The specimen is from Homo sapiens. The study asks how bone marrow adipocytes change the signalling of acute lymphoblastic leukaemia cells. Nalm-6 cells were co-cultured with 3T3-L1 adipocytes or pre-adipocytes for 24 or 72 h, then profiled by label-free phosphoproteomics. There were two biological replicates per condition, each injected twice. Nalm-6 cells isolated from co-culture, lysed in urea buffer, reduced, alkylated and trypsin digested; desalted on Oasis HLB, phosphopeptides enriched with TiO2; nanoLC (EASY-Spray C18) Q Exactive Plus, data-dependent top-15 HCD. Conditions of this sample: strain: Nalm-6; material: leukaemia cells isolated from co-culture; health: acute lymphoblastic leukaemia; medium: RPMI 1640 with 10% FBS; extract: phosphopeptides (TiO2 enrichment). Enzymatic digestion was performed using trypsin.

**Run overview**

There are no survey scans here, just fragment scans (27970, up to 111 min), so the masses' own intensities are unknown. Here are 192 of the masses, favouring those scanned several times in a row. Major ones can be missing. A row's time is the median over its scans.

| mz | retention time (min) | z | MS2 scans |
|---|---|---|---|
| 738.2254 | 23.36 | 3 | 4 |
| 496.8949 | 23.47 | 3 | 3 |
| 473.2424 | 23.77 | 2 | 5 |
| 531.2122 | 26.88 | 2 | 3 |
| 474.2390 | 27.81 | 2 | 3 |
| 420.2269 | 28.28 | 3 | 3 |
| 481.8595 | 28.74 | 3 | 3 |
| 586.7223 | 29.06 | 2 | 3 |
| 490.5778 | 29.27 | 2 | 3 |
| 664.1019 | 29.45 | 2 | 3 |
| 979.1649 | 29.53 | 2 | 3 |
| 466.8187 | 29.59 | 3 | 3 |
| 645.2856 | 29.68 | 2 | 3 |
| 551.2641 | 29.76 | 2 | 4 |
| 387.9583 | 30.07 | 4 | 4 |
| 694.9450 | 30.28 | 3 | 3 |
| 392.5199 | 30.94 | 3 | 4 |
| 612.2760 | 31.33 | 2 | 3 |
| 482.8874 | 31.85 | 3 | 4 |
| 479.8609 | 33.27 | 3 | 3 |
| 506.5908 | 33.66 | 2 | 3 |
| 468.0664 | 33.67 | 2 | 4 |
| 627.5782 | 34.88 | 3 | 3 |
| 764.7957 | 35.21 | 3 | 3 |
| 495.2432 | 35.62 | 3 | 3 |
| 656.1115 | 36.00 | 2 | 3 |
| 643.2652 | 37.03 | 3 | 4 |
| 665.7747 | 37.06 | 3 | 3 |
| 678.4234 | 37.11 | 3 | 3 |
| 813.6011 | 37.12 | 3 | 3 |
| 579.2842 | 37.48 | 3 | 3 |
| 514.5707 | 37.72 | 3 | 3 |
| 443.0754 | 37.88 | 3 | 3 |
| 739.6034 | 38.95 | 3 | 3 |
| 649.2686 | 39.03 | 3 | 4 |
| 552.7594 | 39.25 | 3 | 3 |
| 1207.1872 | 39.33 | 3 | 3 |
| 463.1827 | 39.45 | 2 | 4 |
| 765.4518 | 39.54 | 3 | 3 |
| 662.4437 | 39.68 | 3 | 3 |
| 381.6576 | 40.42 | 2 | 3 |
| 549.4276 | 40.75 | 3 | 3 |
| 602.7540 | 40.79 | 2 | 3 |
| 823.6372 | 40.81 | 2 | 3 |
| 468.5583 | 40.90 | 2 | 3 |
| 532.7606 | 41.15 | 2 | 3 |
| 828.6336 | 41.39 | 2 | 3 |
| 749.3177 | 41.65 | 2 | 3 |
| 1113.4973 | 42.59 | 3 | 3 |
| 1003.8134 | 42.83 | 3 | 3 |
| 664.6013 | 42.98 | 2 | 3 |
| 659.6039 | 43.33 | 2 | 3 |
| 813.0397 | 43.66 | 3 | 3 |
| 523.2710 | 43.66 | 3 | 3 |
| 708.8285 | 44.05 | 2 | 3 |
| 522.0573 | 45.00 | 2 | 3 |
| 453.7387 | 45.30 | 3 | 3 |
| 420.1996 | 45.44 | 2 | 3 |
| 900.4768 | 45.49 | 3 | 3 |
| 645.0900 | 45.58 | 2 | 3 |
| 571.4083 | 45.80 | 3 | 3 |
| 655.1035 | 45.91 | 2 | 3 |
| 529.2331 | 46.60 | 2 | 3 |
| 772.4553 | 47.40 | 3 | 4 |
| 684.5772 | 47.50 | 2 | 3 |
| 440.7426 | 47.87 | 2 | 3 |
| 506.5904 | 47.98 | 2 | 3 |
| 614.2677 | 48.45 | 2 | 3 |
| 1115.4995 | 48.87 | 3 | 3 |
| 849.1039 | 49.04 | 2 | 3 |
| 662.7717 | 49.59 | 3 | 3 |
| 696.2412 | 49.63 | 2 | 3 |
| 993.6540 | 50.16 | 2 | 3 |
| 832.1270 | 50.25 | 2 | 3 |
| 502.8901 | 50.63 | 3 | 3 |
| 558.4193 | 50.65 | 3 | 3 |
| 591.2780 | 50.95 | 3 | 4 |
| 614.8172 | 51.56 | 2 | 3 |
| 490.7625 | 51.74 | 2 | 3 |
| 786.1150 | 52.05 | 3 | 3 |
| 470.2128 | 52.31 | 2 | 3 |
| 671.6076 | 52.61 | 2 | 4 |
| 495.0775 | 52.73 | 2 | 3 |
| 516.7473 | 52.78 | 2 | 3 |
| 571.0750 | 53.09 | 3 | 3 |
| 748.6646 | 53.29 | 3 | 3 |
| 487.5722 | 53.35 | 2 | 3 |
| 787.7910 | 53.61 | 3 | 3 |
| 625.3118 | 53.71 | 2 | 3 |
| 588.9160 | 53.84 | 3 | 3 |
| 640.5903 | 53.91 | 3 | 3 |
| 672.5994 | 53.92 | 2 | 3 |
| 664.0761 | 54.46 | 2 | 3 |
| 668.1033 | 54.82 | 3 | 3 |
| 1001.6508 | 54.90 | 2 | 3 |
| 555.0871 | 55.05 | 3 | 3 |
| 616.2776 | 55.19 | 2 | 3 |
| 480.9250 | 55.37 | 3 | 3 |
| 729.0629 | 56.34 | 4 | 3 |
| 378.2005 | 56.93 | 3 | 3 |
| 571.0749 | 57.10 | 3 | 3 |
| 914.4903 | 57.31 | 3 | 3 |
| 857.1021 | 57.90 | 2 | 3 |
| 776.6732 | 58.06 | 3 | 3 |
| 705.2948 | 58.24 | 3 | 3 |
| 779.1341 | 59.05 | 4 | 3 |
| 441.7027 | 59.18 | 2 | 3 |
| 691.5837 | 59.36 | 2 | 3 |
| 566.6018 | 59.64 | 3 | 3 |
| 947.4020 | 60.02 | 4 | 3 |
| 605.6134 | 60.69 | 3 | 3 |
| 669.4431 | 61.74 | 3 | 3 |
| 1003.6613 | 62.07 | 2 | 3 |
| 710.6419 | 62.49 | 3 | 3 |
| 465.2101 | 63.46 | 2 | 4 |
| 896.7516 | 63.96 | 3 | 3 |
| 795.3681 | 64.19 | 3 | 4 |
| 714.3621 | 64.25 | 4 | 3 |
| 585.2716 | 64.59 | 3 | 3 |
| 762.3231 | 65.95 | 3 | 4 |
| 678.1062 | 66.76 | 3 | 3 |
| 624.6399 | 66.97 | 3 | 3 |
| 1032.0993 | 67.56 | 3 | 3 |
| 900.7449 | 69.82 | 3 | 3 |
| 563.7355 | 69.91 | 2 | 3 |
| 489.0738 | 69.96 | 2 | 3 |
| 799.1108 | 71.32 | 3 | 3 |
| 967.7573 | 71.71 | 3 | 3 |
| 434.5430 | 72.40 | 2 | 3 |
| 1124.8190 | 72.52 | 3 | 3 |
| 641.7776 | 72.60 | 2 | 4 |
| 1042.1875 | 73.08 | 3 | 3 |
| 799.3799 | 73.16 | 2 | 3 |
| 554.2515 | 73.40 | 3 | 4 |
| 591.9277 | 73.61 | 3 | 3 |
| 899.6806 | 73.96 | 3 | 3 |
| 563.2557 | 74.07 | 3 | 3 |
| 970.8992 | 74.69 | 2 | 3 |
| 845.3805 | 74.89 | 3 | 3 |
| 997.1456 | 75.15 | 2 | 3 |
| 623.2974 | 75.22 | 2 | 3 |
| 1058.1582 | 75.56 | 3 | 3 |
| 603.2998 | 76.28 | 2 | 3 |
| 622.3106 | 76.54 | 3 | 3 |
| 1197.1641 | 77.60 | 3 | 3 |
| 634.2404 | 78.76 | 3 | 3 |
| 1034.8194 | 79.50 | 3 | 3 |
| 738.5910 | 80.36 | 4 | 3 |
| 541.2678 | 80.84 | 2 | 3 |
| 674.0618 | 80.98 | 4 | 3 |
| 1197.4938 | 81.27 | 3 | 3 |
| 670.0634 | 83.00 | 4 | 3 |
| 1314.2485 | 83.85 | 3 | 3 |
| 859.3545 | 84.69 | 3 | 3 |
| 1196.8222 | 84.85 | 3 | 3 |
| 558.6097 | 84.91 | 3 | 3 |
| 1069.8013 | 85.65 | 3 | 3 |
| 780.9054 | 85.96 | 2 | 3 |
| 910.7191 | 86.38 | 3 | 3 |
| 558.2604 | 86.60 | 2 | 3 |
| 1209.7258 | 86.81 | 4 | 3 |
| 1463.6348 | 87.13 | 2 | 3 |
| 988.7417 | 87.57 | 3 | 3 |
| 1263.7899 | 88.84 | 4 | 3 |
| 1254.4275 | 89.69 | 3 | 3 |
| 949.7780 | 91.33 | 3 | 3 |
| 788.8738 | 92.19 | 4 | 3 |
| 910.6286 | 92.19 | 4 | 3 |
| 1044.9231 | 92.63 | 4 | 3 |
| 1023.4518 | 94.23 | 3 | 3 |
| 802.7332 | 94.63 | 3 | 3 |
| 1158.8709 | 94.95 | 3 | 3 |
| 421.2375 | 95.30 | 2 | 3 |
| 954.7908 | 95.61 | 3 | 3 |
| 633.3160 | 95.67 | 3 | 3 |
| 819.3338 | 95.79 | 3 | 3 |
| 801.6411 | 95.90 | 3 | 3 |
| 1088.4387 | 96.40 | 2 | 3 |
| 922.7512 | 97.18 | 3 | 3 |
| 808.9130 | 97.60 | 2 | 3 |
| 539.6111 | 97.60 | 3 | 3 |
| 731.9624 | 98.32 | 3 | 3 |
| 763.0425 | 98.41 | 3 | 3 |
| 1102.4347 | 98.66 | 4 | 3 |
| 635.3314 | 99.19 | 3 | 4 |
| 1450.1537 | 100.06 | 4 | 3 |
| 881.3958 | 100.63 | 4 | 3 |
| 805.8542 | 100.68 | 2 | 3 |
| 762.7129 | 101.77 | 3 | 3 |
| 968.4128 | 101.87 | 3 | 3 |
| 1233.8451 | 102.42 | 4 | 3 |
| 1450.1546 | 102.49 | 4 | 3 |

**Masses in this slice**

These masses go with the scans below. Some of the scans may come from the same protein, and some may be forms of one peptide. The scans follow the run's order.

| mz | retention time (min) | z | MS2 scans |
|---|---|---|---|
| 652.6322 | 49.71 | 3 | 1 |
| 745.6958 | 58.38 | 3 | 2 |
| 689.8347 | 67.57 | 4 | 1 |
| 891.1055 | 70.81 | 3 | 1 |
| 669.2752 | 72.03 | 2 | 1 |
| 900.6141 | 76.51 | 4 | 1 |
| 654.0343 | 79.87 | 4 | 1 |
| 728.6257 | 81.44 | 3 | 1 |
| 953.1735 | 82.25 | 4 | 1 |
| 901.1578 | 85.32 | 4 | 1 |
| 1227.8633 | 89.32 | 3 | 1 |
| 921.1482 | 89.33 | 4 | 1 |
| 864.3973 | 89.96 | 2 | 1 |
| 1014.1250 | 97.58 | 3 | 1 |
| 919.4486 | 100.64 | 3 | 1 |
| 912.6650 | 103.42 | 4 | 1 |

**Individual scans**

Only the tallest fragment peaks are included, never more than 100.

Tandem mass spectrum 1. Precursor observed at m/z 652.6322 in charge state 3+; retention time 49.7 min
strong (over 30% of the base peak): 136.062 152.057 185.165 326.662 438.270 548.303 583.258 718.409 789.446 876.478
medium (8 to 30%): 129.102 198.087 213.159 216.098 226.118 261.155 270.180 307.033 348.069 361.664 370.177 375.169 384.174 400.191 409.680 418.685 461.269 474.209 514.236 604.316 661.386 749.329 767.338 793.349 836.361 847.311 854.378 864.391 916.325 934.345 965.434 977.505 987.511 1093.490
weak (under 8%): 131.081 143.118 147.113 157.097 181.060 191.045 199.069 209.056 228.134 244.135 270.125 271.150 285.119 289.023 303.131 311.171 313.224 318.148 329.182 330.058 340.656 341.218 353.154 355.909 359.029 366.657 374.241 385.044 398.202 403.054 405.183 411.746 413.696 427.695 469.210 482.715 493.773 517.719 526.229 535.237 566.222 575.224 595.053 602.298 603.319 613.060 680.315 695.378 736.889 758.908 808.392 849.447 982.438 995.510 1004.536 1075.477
Hits:
1. NRENS(+79.97)PSSQSAGLSSINK (0.99)
Source protein: Zinc finger protein 106 (ZNF106, Q9H2Y7)
Assigned peaks: 718.409: y7; 583.258: b5-H3PO4; 876.478: y9; 789.446: y8; 548.303: y5; 261.155: y2; 129.102: y1-H2O; 514.236: b4; 847.311: b7-H2O; 384.174: b7-H3PO4^2+; 216.098: int(SAG); 767.338: b7-H3PO4; 461.269: y4; 198.087: int(SAG-H2O); 661.386: y6; 400.191: b3; 987.511: y10-NH3; 854.378: b8-H3PO4; 934.345: b8-H2O; 147.113: y1; 374.241: y3; 271.150: b2; 427.695: b8-H3PO4^2+; 340.656: b6-H3PO4^2+; 982.438: b9-H3PO4; 680.315: b6-H3PO4; 575.224: b10-H2O^2+; 1004.536: y10; 285.119: int(SSQ-H2O); 131.081: y2^2+; 303.131: int(SSQ); 535.237: b10-H3PO4^2+; 329.182: int(SAGL)

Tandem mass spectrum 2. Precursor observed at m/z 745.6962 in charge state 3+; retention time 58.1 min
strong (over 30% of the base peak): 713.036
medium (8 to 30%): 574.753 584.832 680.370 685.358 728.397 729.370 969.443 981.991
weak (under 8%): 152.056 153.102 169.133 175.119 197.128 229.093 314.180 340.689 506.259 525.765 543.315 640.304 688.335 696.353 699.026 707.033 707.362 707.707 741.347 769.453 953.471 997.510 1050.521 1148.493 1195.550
Hits:
1. T(+79.97)PPRRPVPVADC(+57.02)EPPPVDR (0.60)
2. something else (0.40)
Source protein: GRB2-associated-binding protein 1 (GAB1, Q13480), if the peptide is right
Assigned peaks: 713.036: p-H3PO4^3+; 685.358: y18^3+; 584.832: b11-H3PO4^2+; 680.370: y6; 729.370: b13-H3PO4^2+; 981.991: b18-H3PO4^2+; 969.443: y8; 175.119: y1; 169.133: int(PV-CO); 340.689: y6^2+; 197.128: int(PV); 506.259: int(PPPVD)

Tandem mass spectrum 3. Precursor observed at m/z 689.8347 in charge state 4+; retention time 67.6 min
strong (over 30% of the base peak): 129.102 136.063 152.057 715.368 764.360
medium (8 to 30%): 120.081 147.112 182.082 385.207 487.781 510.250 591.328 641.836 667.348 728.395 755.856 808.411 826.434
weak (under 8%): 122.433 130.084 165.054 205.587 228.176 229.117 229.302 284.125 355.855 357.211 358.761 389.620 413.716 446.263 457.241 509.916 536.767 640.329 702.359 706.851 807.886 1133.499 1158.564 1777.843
Hits:
1. VKVEPADSVESSPPSITHS(+79.97)PQNELK via the M+1 peak (0.70)
2. VKVEPADSVESSPPSIT(+79.97)HSPQNELK via the M+1 peak (0.15)
3. something else (0.15)
The fragments leave the site open.
Source protein: Zinc finger protein 800 (ZNF800, Q2TB10)
Assigned peaks (first sequence): 715.368: y13-H3PO4^2+; 764.360: y13^2+; 129.102: y1-H2O; 826.434: b8; 728.395: y6; 147.112: y1; 808.411: b8-H2O; 755.856: y13-NH3^2+; 510.250: y13^3+ 13C; 807.886: y14^2+; 1133.499: y9; 509.916: y13^3+; 284.125: int(PAD); 357.211: int(KVE); 130.084: y1-NH3; 413.716: b8^2+

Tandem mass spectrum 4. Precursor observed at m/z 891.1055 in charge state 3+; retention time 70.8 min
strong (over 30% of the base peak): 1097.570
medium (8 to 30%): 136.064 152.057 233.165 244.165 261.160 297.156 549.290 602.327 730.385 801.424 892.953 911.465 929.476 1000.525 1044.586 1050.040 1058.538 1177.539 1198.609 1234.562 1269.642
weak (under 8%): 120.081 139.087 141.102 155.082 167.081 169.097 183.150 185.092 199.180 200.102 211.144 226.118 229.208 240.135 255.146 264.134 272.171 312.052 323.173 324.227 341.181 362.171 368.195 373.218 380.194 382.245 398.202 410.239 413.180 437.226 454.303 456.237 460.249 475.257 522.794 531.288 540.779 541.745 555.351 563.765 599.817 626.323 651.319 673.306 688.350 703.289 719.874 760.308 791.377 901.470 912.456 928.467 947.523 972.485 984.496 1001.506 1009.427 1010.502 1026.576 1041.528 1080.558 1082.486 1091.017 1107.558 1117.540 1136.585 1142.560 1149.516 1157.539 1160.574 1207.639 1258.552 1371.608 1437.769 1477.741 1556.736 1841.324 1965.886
Hits:
1. MASGSAGKPTGEAASPAPASAIGGASSQPR via the M+2 peak (0.35)
2. something else (0.65)
Source protein: Talin rod domain-containing protein 1 (TLNRD1, Q9H1K6), if the peptide is right
Assigned peaks: 1198.609: y13; 1269.642: y14; 272.171: y2; 984.496: b23^2+; 380.194: y8^2+; 323.173: y6^2+; 255.146: y2-NH3; 673.306: b8-NH3; 626.323: y14-H2O^2+; 599.817: y13^2+

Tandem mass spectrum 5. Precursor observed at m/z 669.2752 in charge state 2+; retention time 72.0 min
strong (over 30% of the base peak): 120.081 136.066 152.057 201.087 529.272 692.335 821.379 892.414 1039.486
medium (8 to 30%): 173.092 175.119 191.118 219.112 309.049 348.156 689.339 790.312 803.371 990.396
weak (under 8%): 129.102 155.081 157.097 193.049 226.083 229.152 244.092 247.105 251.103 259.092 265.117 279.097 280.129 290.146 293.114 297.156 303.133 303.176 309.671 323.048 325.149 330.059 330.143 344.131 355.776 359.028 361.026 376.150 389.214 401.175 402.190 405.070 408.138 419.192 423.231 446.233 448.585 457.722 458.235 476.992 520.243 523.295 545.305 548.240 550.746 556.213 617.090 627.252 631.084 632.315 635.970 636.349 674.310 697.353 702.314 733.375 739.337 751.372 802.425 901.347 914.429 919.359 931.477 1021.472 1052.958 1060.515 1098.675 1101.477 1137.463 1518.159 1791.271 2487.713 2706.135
Hits:
1. AEFAEYAS(+79.97)VDR (0.99)
Source protein: Phosphoprotein associated with glycosphingolipid-enriched microdomains 1 (PAG1, Q9NWQ8)
Assigned peaks: 692.335: y6-H3PO4; 201.087: b2; 892.414: y8-H3PO4; 120.081: imm(F); 821.379: y7-H3PO4; 529.272: y5-H3PO4; 1039.486: y9-H3PO4; 348.156: b3; 173.092: a2; 790.312: y6; 219.112: int(FA); 990.396: y8; 191.118: int(FA-CO); 175.119: y1; 458.235: y4-H3PO4; 901.347: y7-H2O; 1137.463: y9; 919.359: y7; 290.146: y2; 556.213: y4; 419.192: b4; 389.214: y3; 265.117: int(EY-CO); 520.243: y9-H3PO4^2+; 627.252: y5; 330.143: b3-H2O; 293.114: int(EY); 548.240: b5

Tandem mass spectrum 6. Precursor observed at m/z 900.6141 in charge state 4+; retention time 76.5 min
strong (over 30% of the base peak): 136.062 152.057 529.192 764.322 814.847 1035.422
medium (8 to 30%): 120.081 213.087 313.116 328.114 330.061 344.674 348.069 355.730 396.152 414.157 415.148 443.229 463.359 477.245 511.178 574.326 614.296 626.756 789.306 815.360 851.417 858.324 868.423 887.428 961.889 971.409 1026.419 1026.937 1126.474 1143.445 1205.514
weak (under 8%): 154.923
Hits:
1. DPDSNPYSLLDNTES(+79.97)DQTADTDASESHHSTNR (0.75)
2. DPDSNPYSLLDNT(+79.97)ESDQTADTDASESHHSTNR (0.05)
3. something else (0.20)
The fragments leave the site open.
Source protein: RNA-binding protein FXR1 (FXR1, P51114), if the peptide is right
Assigned peaks (first sequence): 814.847: y15^2+; 764.322: y14^2+; 529.192: b5; 1035.422: y19-H3PO4^2+; 971.409: b9-H2O; 511.178: b5-H2O; 858.324: b8-H2O; 328.114: b3; 477.245: y4; 614.296: y5; 789.306: b7; 574.326: int(PYSLL); 415.148: b4; 213.087: b2

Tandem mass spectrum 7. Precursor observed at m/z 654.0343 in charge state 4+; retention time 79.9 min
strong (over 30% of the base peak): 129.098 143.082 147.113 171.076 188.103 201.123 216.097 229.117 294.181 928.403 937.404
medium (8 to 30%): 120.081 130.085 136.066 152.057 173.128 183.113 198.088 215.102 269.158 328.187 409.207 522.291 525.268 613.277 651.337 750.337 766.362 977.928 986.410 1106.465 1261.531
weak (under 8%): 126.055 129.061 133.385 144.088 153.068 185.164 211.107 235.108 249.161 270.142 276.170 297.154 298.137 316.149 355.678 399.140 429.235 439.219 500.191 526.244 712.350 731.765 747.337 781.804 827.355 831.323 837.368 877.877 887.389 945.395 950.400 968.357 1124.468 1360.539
Hits:
1. NTVDLVTTC(+57.02)HIHSSS(+79.97)DDEIDFK (0.50)
2. NTVDLVTTC(+57.02)HIHSS(+79.97)SDDEIDFK (0.25)
3. NTVDLVTTC(+57.02)HIHS(+79.97)SSDDEIDFK (0.20)
The fragments leave the site open.
Source protein: Serine/threonine-protein phosphatase 6 regulatory subunit 3 (PPP6R3, Q5H9R7)
Assigned peaks (first sequence): 294.181: y2; 201.123: int(TV); 216.097: b2; 188.103: a2; 229.117: int(DL); 147.113: y1; 937.404: y16-H3PO4^2+; 409.207: y3; 328.187: int(VDL); 120.081: imm(F); 173.128: int(TV-CO); 198.088: b2-H2O; 183.113: int(TV-H2O); 215.102: int(VD); 130.085: y1-NH3; 1261.531: y11-H3PO4; 522.291: y4; 766.362: y6; 651.337: y5; 525.268: b5-H2O; 276.170: y2-H2O; 1124.468: y10-H3PO4; 297.154: b3-H2O; 316.149: int(TVD); 500.191: int(TTC(+57.02)H); 950.400: y8-H3PO4; 429.235: int(TVDL); 298.137: b3-NH3

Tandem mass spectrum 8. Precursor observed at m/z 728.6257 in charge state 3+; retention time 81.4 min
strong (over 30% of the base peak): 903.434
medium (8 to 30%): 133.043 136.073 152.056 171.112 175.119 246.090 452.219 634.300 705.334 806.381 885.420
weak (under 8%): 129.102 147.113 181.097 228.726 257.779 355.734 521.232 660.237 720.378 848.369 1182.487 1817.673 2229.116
Hits:
1. TASDTDS(+79.97)SYC(+57.02)IPTAGMSPSR (0.20)
2. TAS(+79.97)DTDSSYC(+57.02)IPTAGMSPSR (0.15)
3. TASDTDSSY(+79.97)C(+57.02)IPTAGMSPSR (0.15)
4. T(+79.97)ASDTDSSYC(+57.02)IPTAGMSPSR (0.15)
5. something else (0.35)
The fragments leave the site open.
Source protein: GRB2-associated-binding protein 1 (GAB1, Q13480), if the peptide is right
Assigned peaks (first sequence): 903.434: y9; 634.300: y6; 136.073: imm(Y); 806.381: y8; 705.334: y7; 133.043: imm(C(cam)); 175.119: y1; 452.219: y9^2+; 885.420: y9-H2O

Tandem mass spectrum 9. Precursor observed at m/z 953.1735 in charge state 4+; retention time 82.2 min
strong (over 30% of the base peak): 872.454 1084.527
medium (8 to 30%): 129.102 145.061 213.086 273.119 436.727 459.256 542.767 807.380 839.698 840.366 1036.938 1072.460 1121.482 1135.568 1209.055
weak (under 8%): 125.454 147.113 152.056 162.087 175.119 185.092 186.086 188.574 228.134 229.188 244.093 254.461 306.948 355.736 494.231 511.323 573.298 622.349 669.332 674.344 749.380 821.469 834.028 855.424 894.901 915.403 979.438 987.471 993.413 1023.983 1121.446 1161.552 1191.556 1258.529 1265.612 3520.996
Hits:
1. KYTLENKEEGS(+79.97)LS(+79.97)DTEADAVSGQLPDPTTNPSAGK (0.40)
2. KYTLENKEEGS(+79.97)LSDT(+79.97)EADAVSGQLPDPTTNPSAGK (0.25)
3. KYTLENKEEGSLS(+79.97)DT(+79.97)EADAVSGQLPDPTTNPSAGK (0.20)
The fragments leave the site open.
Source protein: Leucine-rich repeat-containing protein 47 (LRRC47, Q8N1G4)
Assigned peaks (first sequence): 1084.527: y11; 872.454: y9; 459.256: y5; 436.727: y9^2+; 1072.460: b19-H3PO4^2+; 542.767: y11^2+; 213.086: int(PD); 273.119: int(SGQ); 129.102: y1-H2O; 145.061: int(SG); 1036.938: b18-H3PO4^2+; 1135.568: b9; 573.298: y6; 987.471: y10; 244.093: int(EN); 185.092: int(PS); 1121.446: b19^2+; 674.344: y7; 147.113: y1; 855.424: y9-NH3; 749.380: b6; 186.086: int(GQ)

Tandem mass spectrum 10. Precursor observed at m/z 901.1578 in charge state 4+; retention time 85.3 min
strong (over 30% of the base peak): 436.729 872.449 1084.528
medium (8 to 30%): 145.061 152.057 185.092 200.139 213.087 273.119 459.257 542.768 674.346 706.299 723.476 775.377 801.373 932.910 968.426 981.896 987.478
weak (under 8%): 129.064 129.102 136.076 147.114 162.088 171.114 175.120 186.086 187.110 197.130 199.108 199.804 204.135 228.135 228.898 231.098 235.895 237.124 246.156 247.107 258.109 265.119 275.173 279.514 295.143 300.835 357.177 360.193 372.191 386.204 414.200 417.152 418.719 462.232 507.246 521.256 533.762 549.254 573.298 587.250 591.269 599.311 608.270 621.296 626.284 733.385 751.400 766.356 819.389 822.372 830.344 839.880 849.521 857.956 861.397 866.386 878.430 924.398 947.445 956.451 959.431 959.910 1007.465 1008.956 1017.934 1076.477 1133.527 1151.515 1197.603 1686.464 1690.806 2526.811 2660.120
Hits:
1. YTLENKEEGSLS(+79.97)DTEADAVSGQLPDPTTNPSAGK (0.65)
2. YTLENKEEGSLSDT(+79.97)EADAVSGQLPDPTTNPSAGK (0.20)
3. YTLENKEEGS(+79.97)LSDTEADAVSGQLPDPTTNPSAGK (0.10)
The fragments leave the site open.
Source protein: Leucine-rich repeat-containing protein 47 (LRRC47, Q8N1G4)
Assigned peaks (first sequence): 1084.528: y11; 872.449: y9; 436.729: y9^2+; 459.257: y5; 542.768: y11^2+; 932.910: b17-H3PO4^2+; 968.426: b18-H3PO4^2+; 213.087: int(PD); 981.896: b17^2+; 987.478: y10; 273.119: int(SGQ); 674.346: y7; 185.092: int(PS); 145.061: int(GS); 878.430: b7; 573.298: y6; 129.102: y1-H2O; 186.086: int(GQ); 265.119: b2; 136.076: imm(Y); 1007.465: b8; 187.110: y2-NH3; 924.398: b16^2+; 360.193: b3-H2O; 861.397: b7-NH3; 1133.527: b10-H2O; 1197.603: y12; 237.124: a2; 414.200: int(PTTN); 599.311: y12^2+; 626.284: int(PDPTTN); 839.880: b15-H3PO4^2+; 258.109: int(ADA); 1151.515: b10; 507.246: b4; 247.107: b2-H2O; 621.296: b5; 386.204: int(SGQL); 275.173: y3; 199.108: int(PT); 533.762: y11-H2O^2+; 204.135: y2; 357.177: int(LEN); 231.098: int(TE); 171.114: int(AV); 372.191: int(ENK); 147.114: y1

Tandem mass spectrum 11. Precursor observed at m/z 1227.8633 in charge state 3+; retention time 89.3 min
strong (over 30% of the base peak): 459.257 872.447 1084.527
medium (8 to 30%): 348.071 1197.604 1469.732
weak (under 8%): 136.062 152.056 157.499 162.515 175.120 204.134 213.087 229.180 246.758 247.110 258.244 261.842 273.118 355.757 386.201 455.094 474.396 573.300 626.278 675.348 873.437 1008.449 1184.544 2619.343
Hits:
1. YT(+79.97)LENKEEGSLS(+79.97)DTEADAVSGQLPDPTTNPSAGK (0.15)
2. YT(+79.97)LENKEEGS(+79.97)LSDTEADAVSGQLPDPTTNPSAGK (0.10)
3. YTLENKEEGS(+79.97)LS(+79.97)DTEADAVSGQLPDPTTNPSAGK (0.10)
4. YT(+79.97)LENKEEGSLSDT(+79.97)EADAVSGQLPDPTTNPSAGK (0.05)
5. something else (0.60)
The fragments leave the site open.
Source protein: Leucine-rich repeat-containing protein 47 (LRRC47, Q8N1G4), if the peptide is right
Assigned peaks (first sequence): 1084.527: y11; 872.447: y9; 459.257: y5; 1197.604: y12; 1469.732: y15; 247.110: b2-H3PO4; 626.278: int(PDPTTN); 213.087: int(PD); 204.134: y2; 573.300: y6; 386.201: int(SGQL); 273.118: int(SGQ)

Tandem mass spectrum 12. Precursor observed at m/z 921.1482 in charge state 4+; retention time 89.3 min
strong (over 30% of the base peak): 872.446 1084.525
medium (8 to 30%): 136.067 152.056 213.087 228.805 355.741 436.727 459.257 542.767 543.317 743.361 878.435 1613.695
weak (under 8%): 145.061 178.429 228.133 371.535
Hits: no reliable match

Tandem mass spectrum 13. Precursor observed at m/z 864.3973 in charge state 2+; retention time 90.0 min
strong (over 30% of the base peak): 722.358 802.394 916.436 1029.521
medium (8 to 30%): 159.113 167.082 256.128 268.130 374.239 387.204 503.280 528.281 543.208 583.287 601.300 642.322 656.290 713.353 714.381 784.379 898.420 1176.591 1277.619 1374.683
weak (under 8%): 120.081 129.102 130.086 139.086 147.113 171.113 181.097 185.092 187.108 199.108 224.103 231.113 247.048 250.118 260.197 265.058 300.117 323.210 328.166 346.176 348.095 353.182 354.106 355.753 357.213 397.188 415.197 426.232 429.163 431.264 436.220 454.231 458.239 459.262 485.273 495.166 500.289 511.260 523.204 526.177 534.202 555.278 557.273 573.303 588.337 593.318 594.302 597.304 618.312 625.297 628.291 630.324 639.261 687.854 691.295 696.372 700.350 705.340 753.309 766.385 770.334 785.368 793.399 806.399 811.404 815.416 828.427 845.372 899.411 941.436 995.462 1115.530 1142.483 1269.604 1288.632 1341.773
Hits:
1. SVS(+79.97)PTFLNPSDENLK (0.99)
Source protein: A-kinase anchor protein 11 (AKAP11, Q9UKA4)
Assigned peaks: 802.394: y7; 916.436: y8; 722.358: y13-H3PO4^2+; 1029.521: y9; 1176.591: y10; 503.280: y4; 167.082: int(PS-H2O); 601.300: b6-H3PO4; 159.113: a2; 898.420: y8-H2O; 374.239: y3; 714.381: b7-H3PO4; 656.290: int(PSDENL); 784.379: y7-H2O; 543.208: int(PSDEN); 1374.683: y12; 256.128: b3-H3PO4; 147.113: y1; 354.106: b3; 705.340: y6; 618.312: y5; 129.102: y1-H2O; 120.081: imm(F); 187.108: b2; 573.303: int(PTFLN); 899.411: y8-NH3; 260.197: y2; 687.854: y12^2+; 199.108: int(PT); 785.368: y7-NH3; 534.202: b5-H2O; 130.086: y1-NH3; 346.176: int(PTF); 828.427: b8-H3PO4; 328.166: int(PTF-H2O); 429.163: int(PSDE); 265.058: int(S(+79.97)P); 485.273: y4-H2O; 171.113: int(PT-CO); 247.048: int(S(+79.97)P-H2O); 357.213: y3-NH3; 353.182: b4-H3PO4; 454.231: b5-H3PO4; 815.416: p-H3PO4^2+; 181.097: int(PT-H2O); 630.324: y11-H2O^2+; 300.117: int(PSD); 459.262: int(PTFL); 185.092: int(PS)

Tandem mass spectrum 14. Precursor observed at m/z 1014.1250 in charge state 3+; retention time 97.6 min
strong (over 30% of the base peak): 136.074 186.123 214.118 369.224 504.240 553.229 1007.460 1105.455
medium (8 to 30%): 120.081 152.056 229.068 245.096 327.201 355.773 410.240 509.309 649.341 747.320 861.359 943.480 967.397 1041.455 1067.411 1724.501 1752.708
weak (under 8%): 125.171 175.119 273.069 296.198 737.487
Hits:
1. NVLTVGSVSSEELDENYVPM(+15.99)NPNS(+79.97)PPR (0.90)
Source protein: GRB2-associated-binding protein 1 (GAB1, Q13480)
Assigned peaks: 1105.455: y9; 369.224: y3; 1007.460: y9-H3PO4; 504.240: y9-H3PO4^2+; 553.229: y9^2+; 186.123: a2; 136.074: imm(Y); 214.118: b2; 1041.455: y9-CH4SO; 410.240: b4-H2O; 747.320: y6; 509.309: b5-H2O; 327.201: b3; 649.341: y6-H3PO4; 861.359: y7; 245.096: int(PM(+15.99)); 175.119: y1

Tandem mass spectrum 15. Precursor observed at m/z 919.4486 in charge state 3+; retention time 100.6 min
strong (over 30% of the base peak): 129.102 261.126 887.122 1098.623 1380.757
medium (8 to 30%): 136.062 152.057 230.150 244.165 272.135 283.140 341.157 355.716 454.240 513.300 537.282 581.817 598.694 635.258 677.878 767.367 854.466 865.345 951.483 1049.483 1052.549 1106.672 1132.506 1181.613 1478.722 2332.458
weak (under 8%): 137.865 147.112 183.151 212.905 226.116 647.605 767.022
Hits:
1. RDS(+79.97)ITPDIATKPGQPLFLDSIS(+79.97)PK (0.45)
2. RDS(+79.97)ITPDIATKPGQPLFLDS(+79.97)ISPK (0.40)
3. something else (0.15)
The fragments leave the site open.
Source protein: Zinc finger protein 800 (ZNF800, Q2TB10)
Assigned peaks (first sequence): 1380.757: y13-H3PO4; 129.102: y1-H2O; 1098.623: y10-H3PO4; 865.345: b7; 244.165: y2; 1478.722: y13; 1049.483: b9; 1132.506: b10-H2O; 272.135: b2; 230.150: int(TK); 767.367: b7-H3PO4; 951.483: b9-H3PO4; 341.157: b3-H3PO4; 1052.549: y19^2+; 283.140: int(PGQ); 513.300: y5-H3PO4; 454.240: b4-H3PO4; 635.258: b5-H2O; 147.112: y1

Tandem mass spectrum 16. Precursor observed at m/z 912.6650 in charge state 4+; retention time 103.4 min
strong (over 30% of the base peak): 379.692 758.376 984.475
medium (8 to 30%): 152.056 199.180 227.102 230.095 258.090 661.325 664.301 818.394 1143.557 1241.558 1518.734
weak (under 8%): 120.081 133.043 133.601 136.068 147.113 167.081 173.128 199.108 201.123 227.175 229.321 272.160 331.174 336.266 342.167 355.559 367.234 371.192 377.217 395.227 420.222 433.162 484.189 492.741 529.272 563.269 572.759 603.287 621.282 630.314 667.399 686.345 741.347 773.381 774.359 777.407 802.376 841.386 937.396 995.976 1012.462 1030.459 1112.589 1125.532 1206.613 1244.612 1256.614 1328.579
Hits: unidentified

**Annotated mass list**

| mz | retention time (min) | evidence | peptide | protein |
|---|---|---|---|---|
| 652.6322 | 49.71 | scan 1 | NRENS(+79.97)PSSQSAGLSSINK | ZNF106 |
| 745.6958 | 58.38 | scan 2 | T(+79.97)PPRRPVPVADC(+57.02)EPPPVDR (uncertain) | GAB1, if the peptide is right |
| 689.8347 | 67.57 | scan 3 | VKVEPADSVESSPPSITHS(+79.97)PQNELK via the M+1 peak (site uncertain) | ZNF800 |
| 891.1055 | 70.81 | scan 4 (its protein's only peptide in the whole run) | MASGSAGKPTGEAASPAPASAIGGASSQPR via the M+2 peak (only a guess) | TLNRD1, if the peptide is right (rests on one peptide) |
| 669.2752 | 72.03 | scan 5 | AEFAEYAS(+79.97)VDR | PAG1 |
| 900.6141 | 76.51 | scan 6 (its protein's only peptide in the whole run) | DPDSNPYSLLDNTES(+79.97)DQTADTDASESHHSTNR (uncertain) | FXR1, if the peptide is right (rests on one peptide) |
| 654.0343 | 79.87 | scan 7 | NTVDLVTTC(+57.02)HIHSSS(+79.97)DDEIDFK (site uncertain) | PPP6R3 |
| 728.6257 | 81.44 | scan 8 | TASDTDS(+79.97)SYC(+57.02)IPTAGMSPSR (only a guess) | GAB1, if the peptide is right |
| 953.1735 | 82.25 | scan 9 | KYTLENKEEGS(+79.97)LS(+79.97)DTEADAVSGQLPDPTTNPSAGK (site uncertain) | LRRC47 |
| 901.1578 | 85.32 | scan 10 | YTLENKEEGSLS(+79.97)DTEADAVSGQLPDPTTNPSAGK (site uncertain) | LRRC47 |
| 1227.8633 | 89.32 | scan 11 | YT(+79.97)LENKEEGSLS(+79.97)DTEADAVSGQLPDPTTNPSAGK (only a guess) | LRRC47, if the peptide is right |
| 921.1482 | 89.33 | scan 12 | unassigned | - |
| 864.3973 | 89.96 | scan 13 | SVS(+79.97)PTFLNPSDENLK | AKAP11 |
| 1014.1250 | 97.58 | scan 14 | NVLTVGSVSSEELDENYVPM(+15.99)NPNS(+79.97)PPR | GAB1 |
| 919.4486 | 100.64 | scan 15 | RDS(+79.97)ITPDIATKPGQPLFLDSIS(+79.97)PK (site uncertain) | ZNF800 |
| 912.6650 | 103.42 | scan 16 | unassigned | - |

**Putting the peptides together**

- Scans 3 and 15: 2 peptides of Zinc finger protein 800 (ZNF800, Q2TB10). These scans cover residues 315-338 and 408-432 of its 664 residues.
- Scans 9 and 10: 2 peptides of Leucine-rich repeat-containing protein 47 (LRRC47, Q8N1G4). These scans cover residues 508-542 of its 583 residues. Scan 11 may belong here too.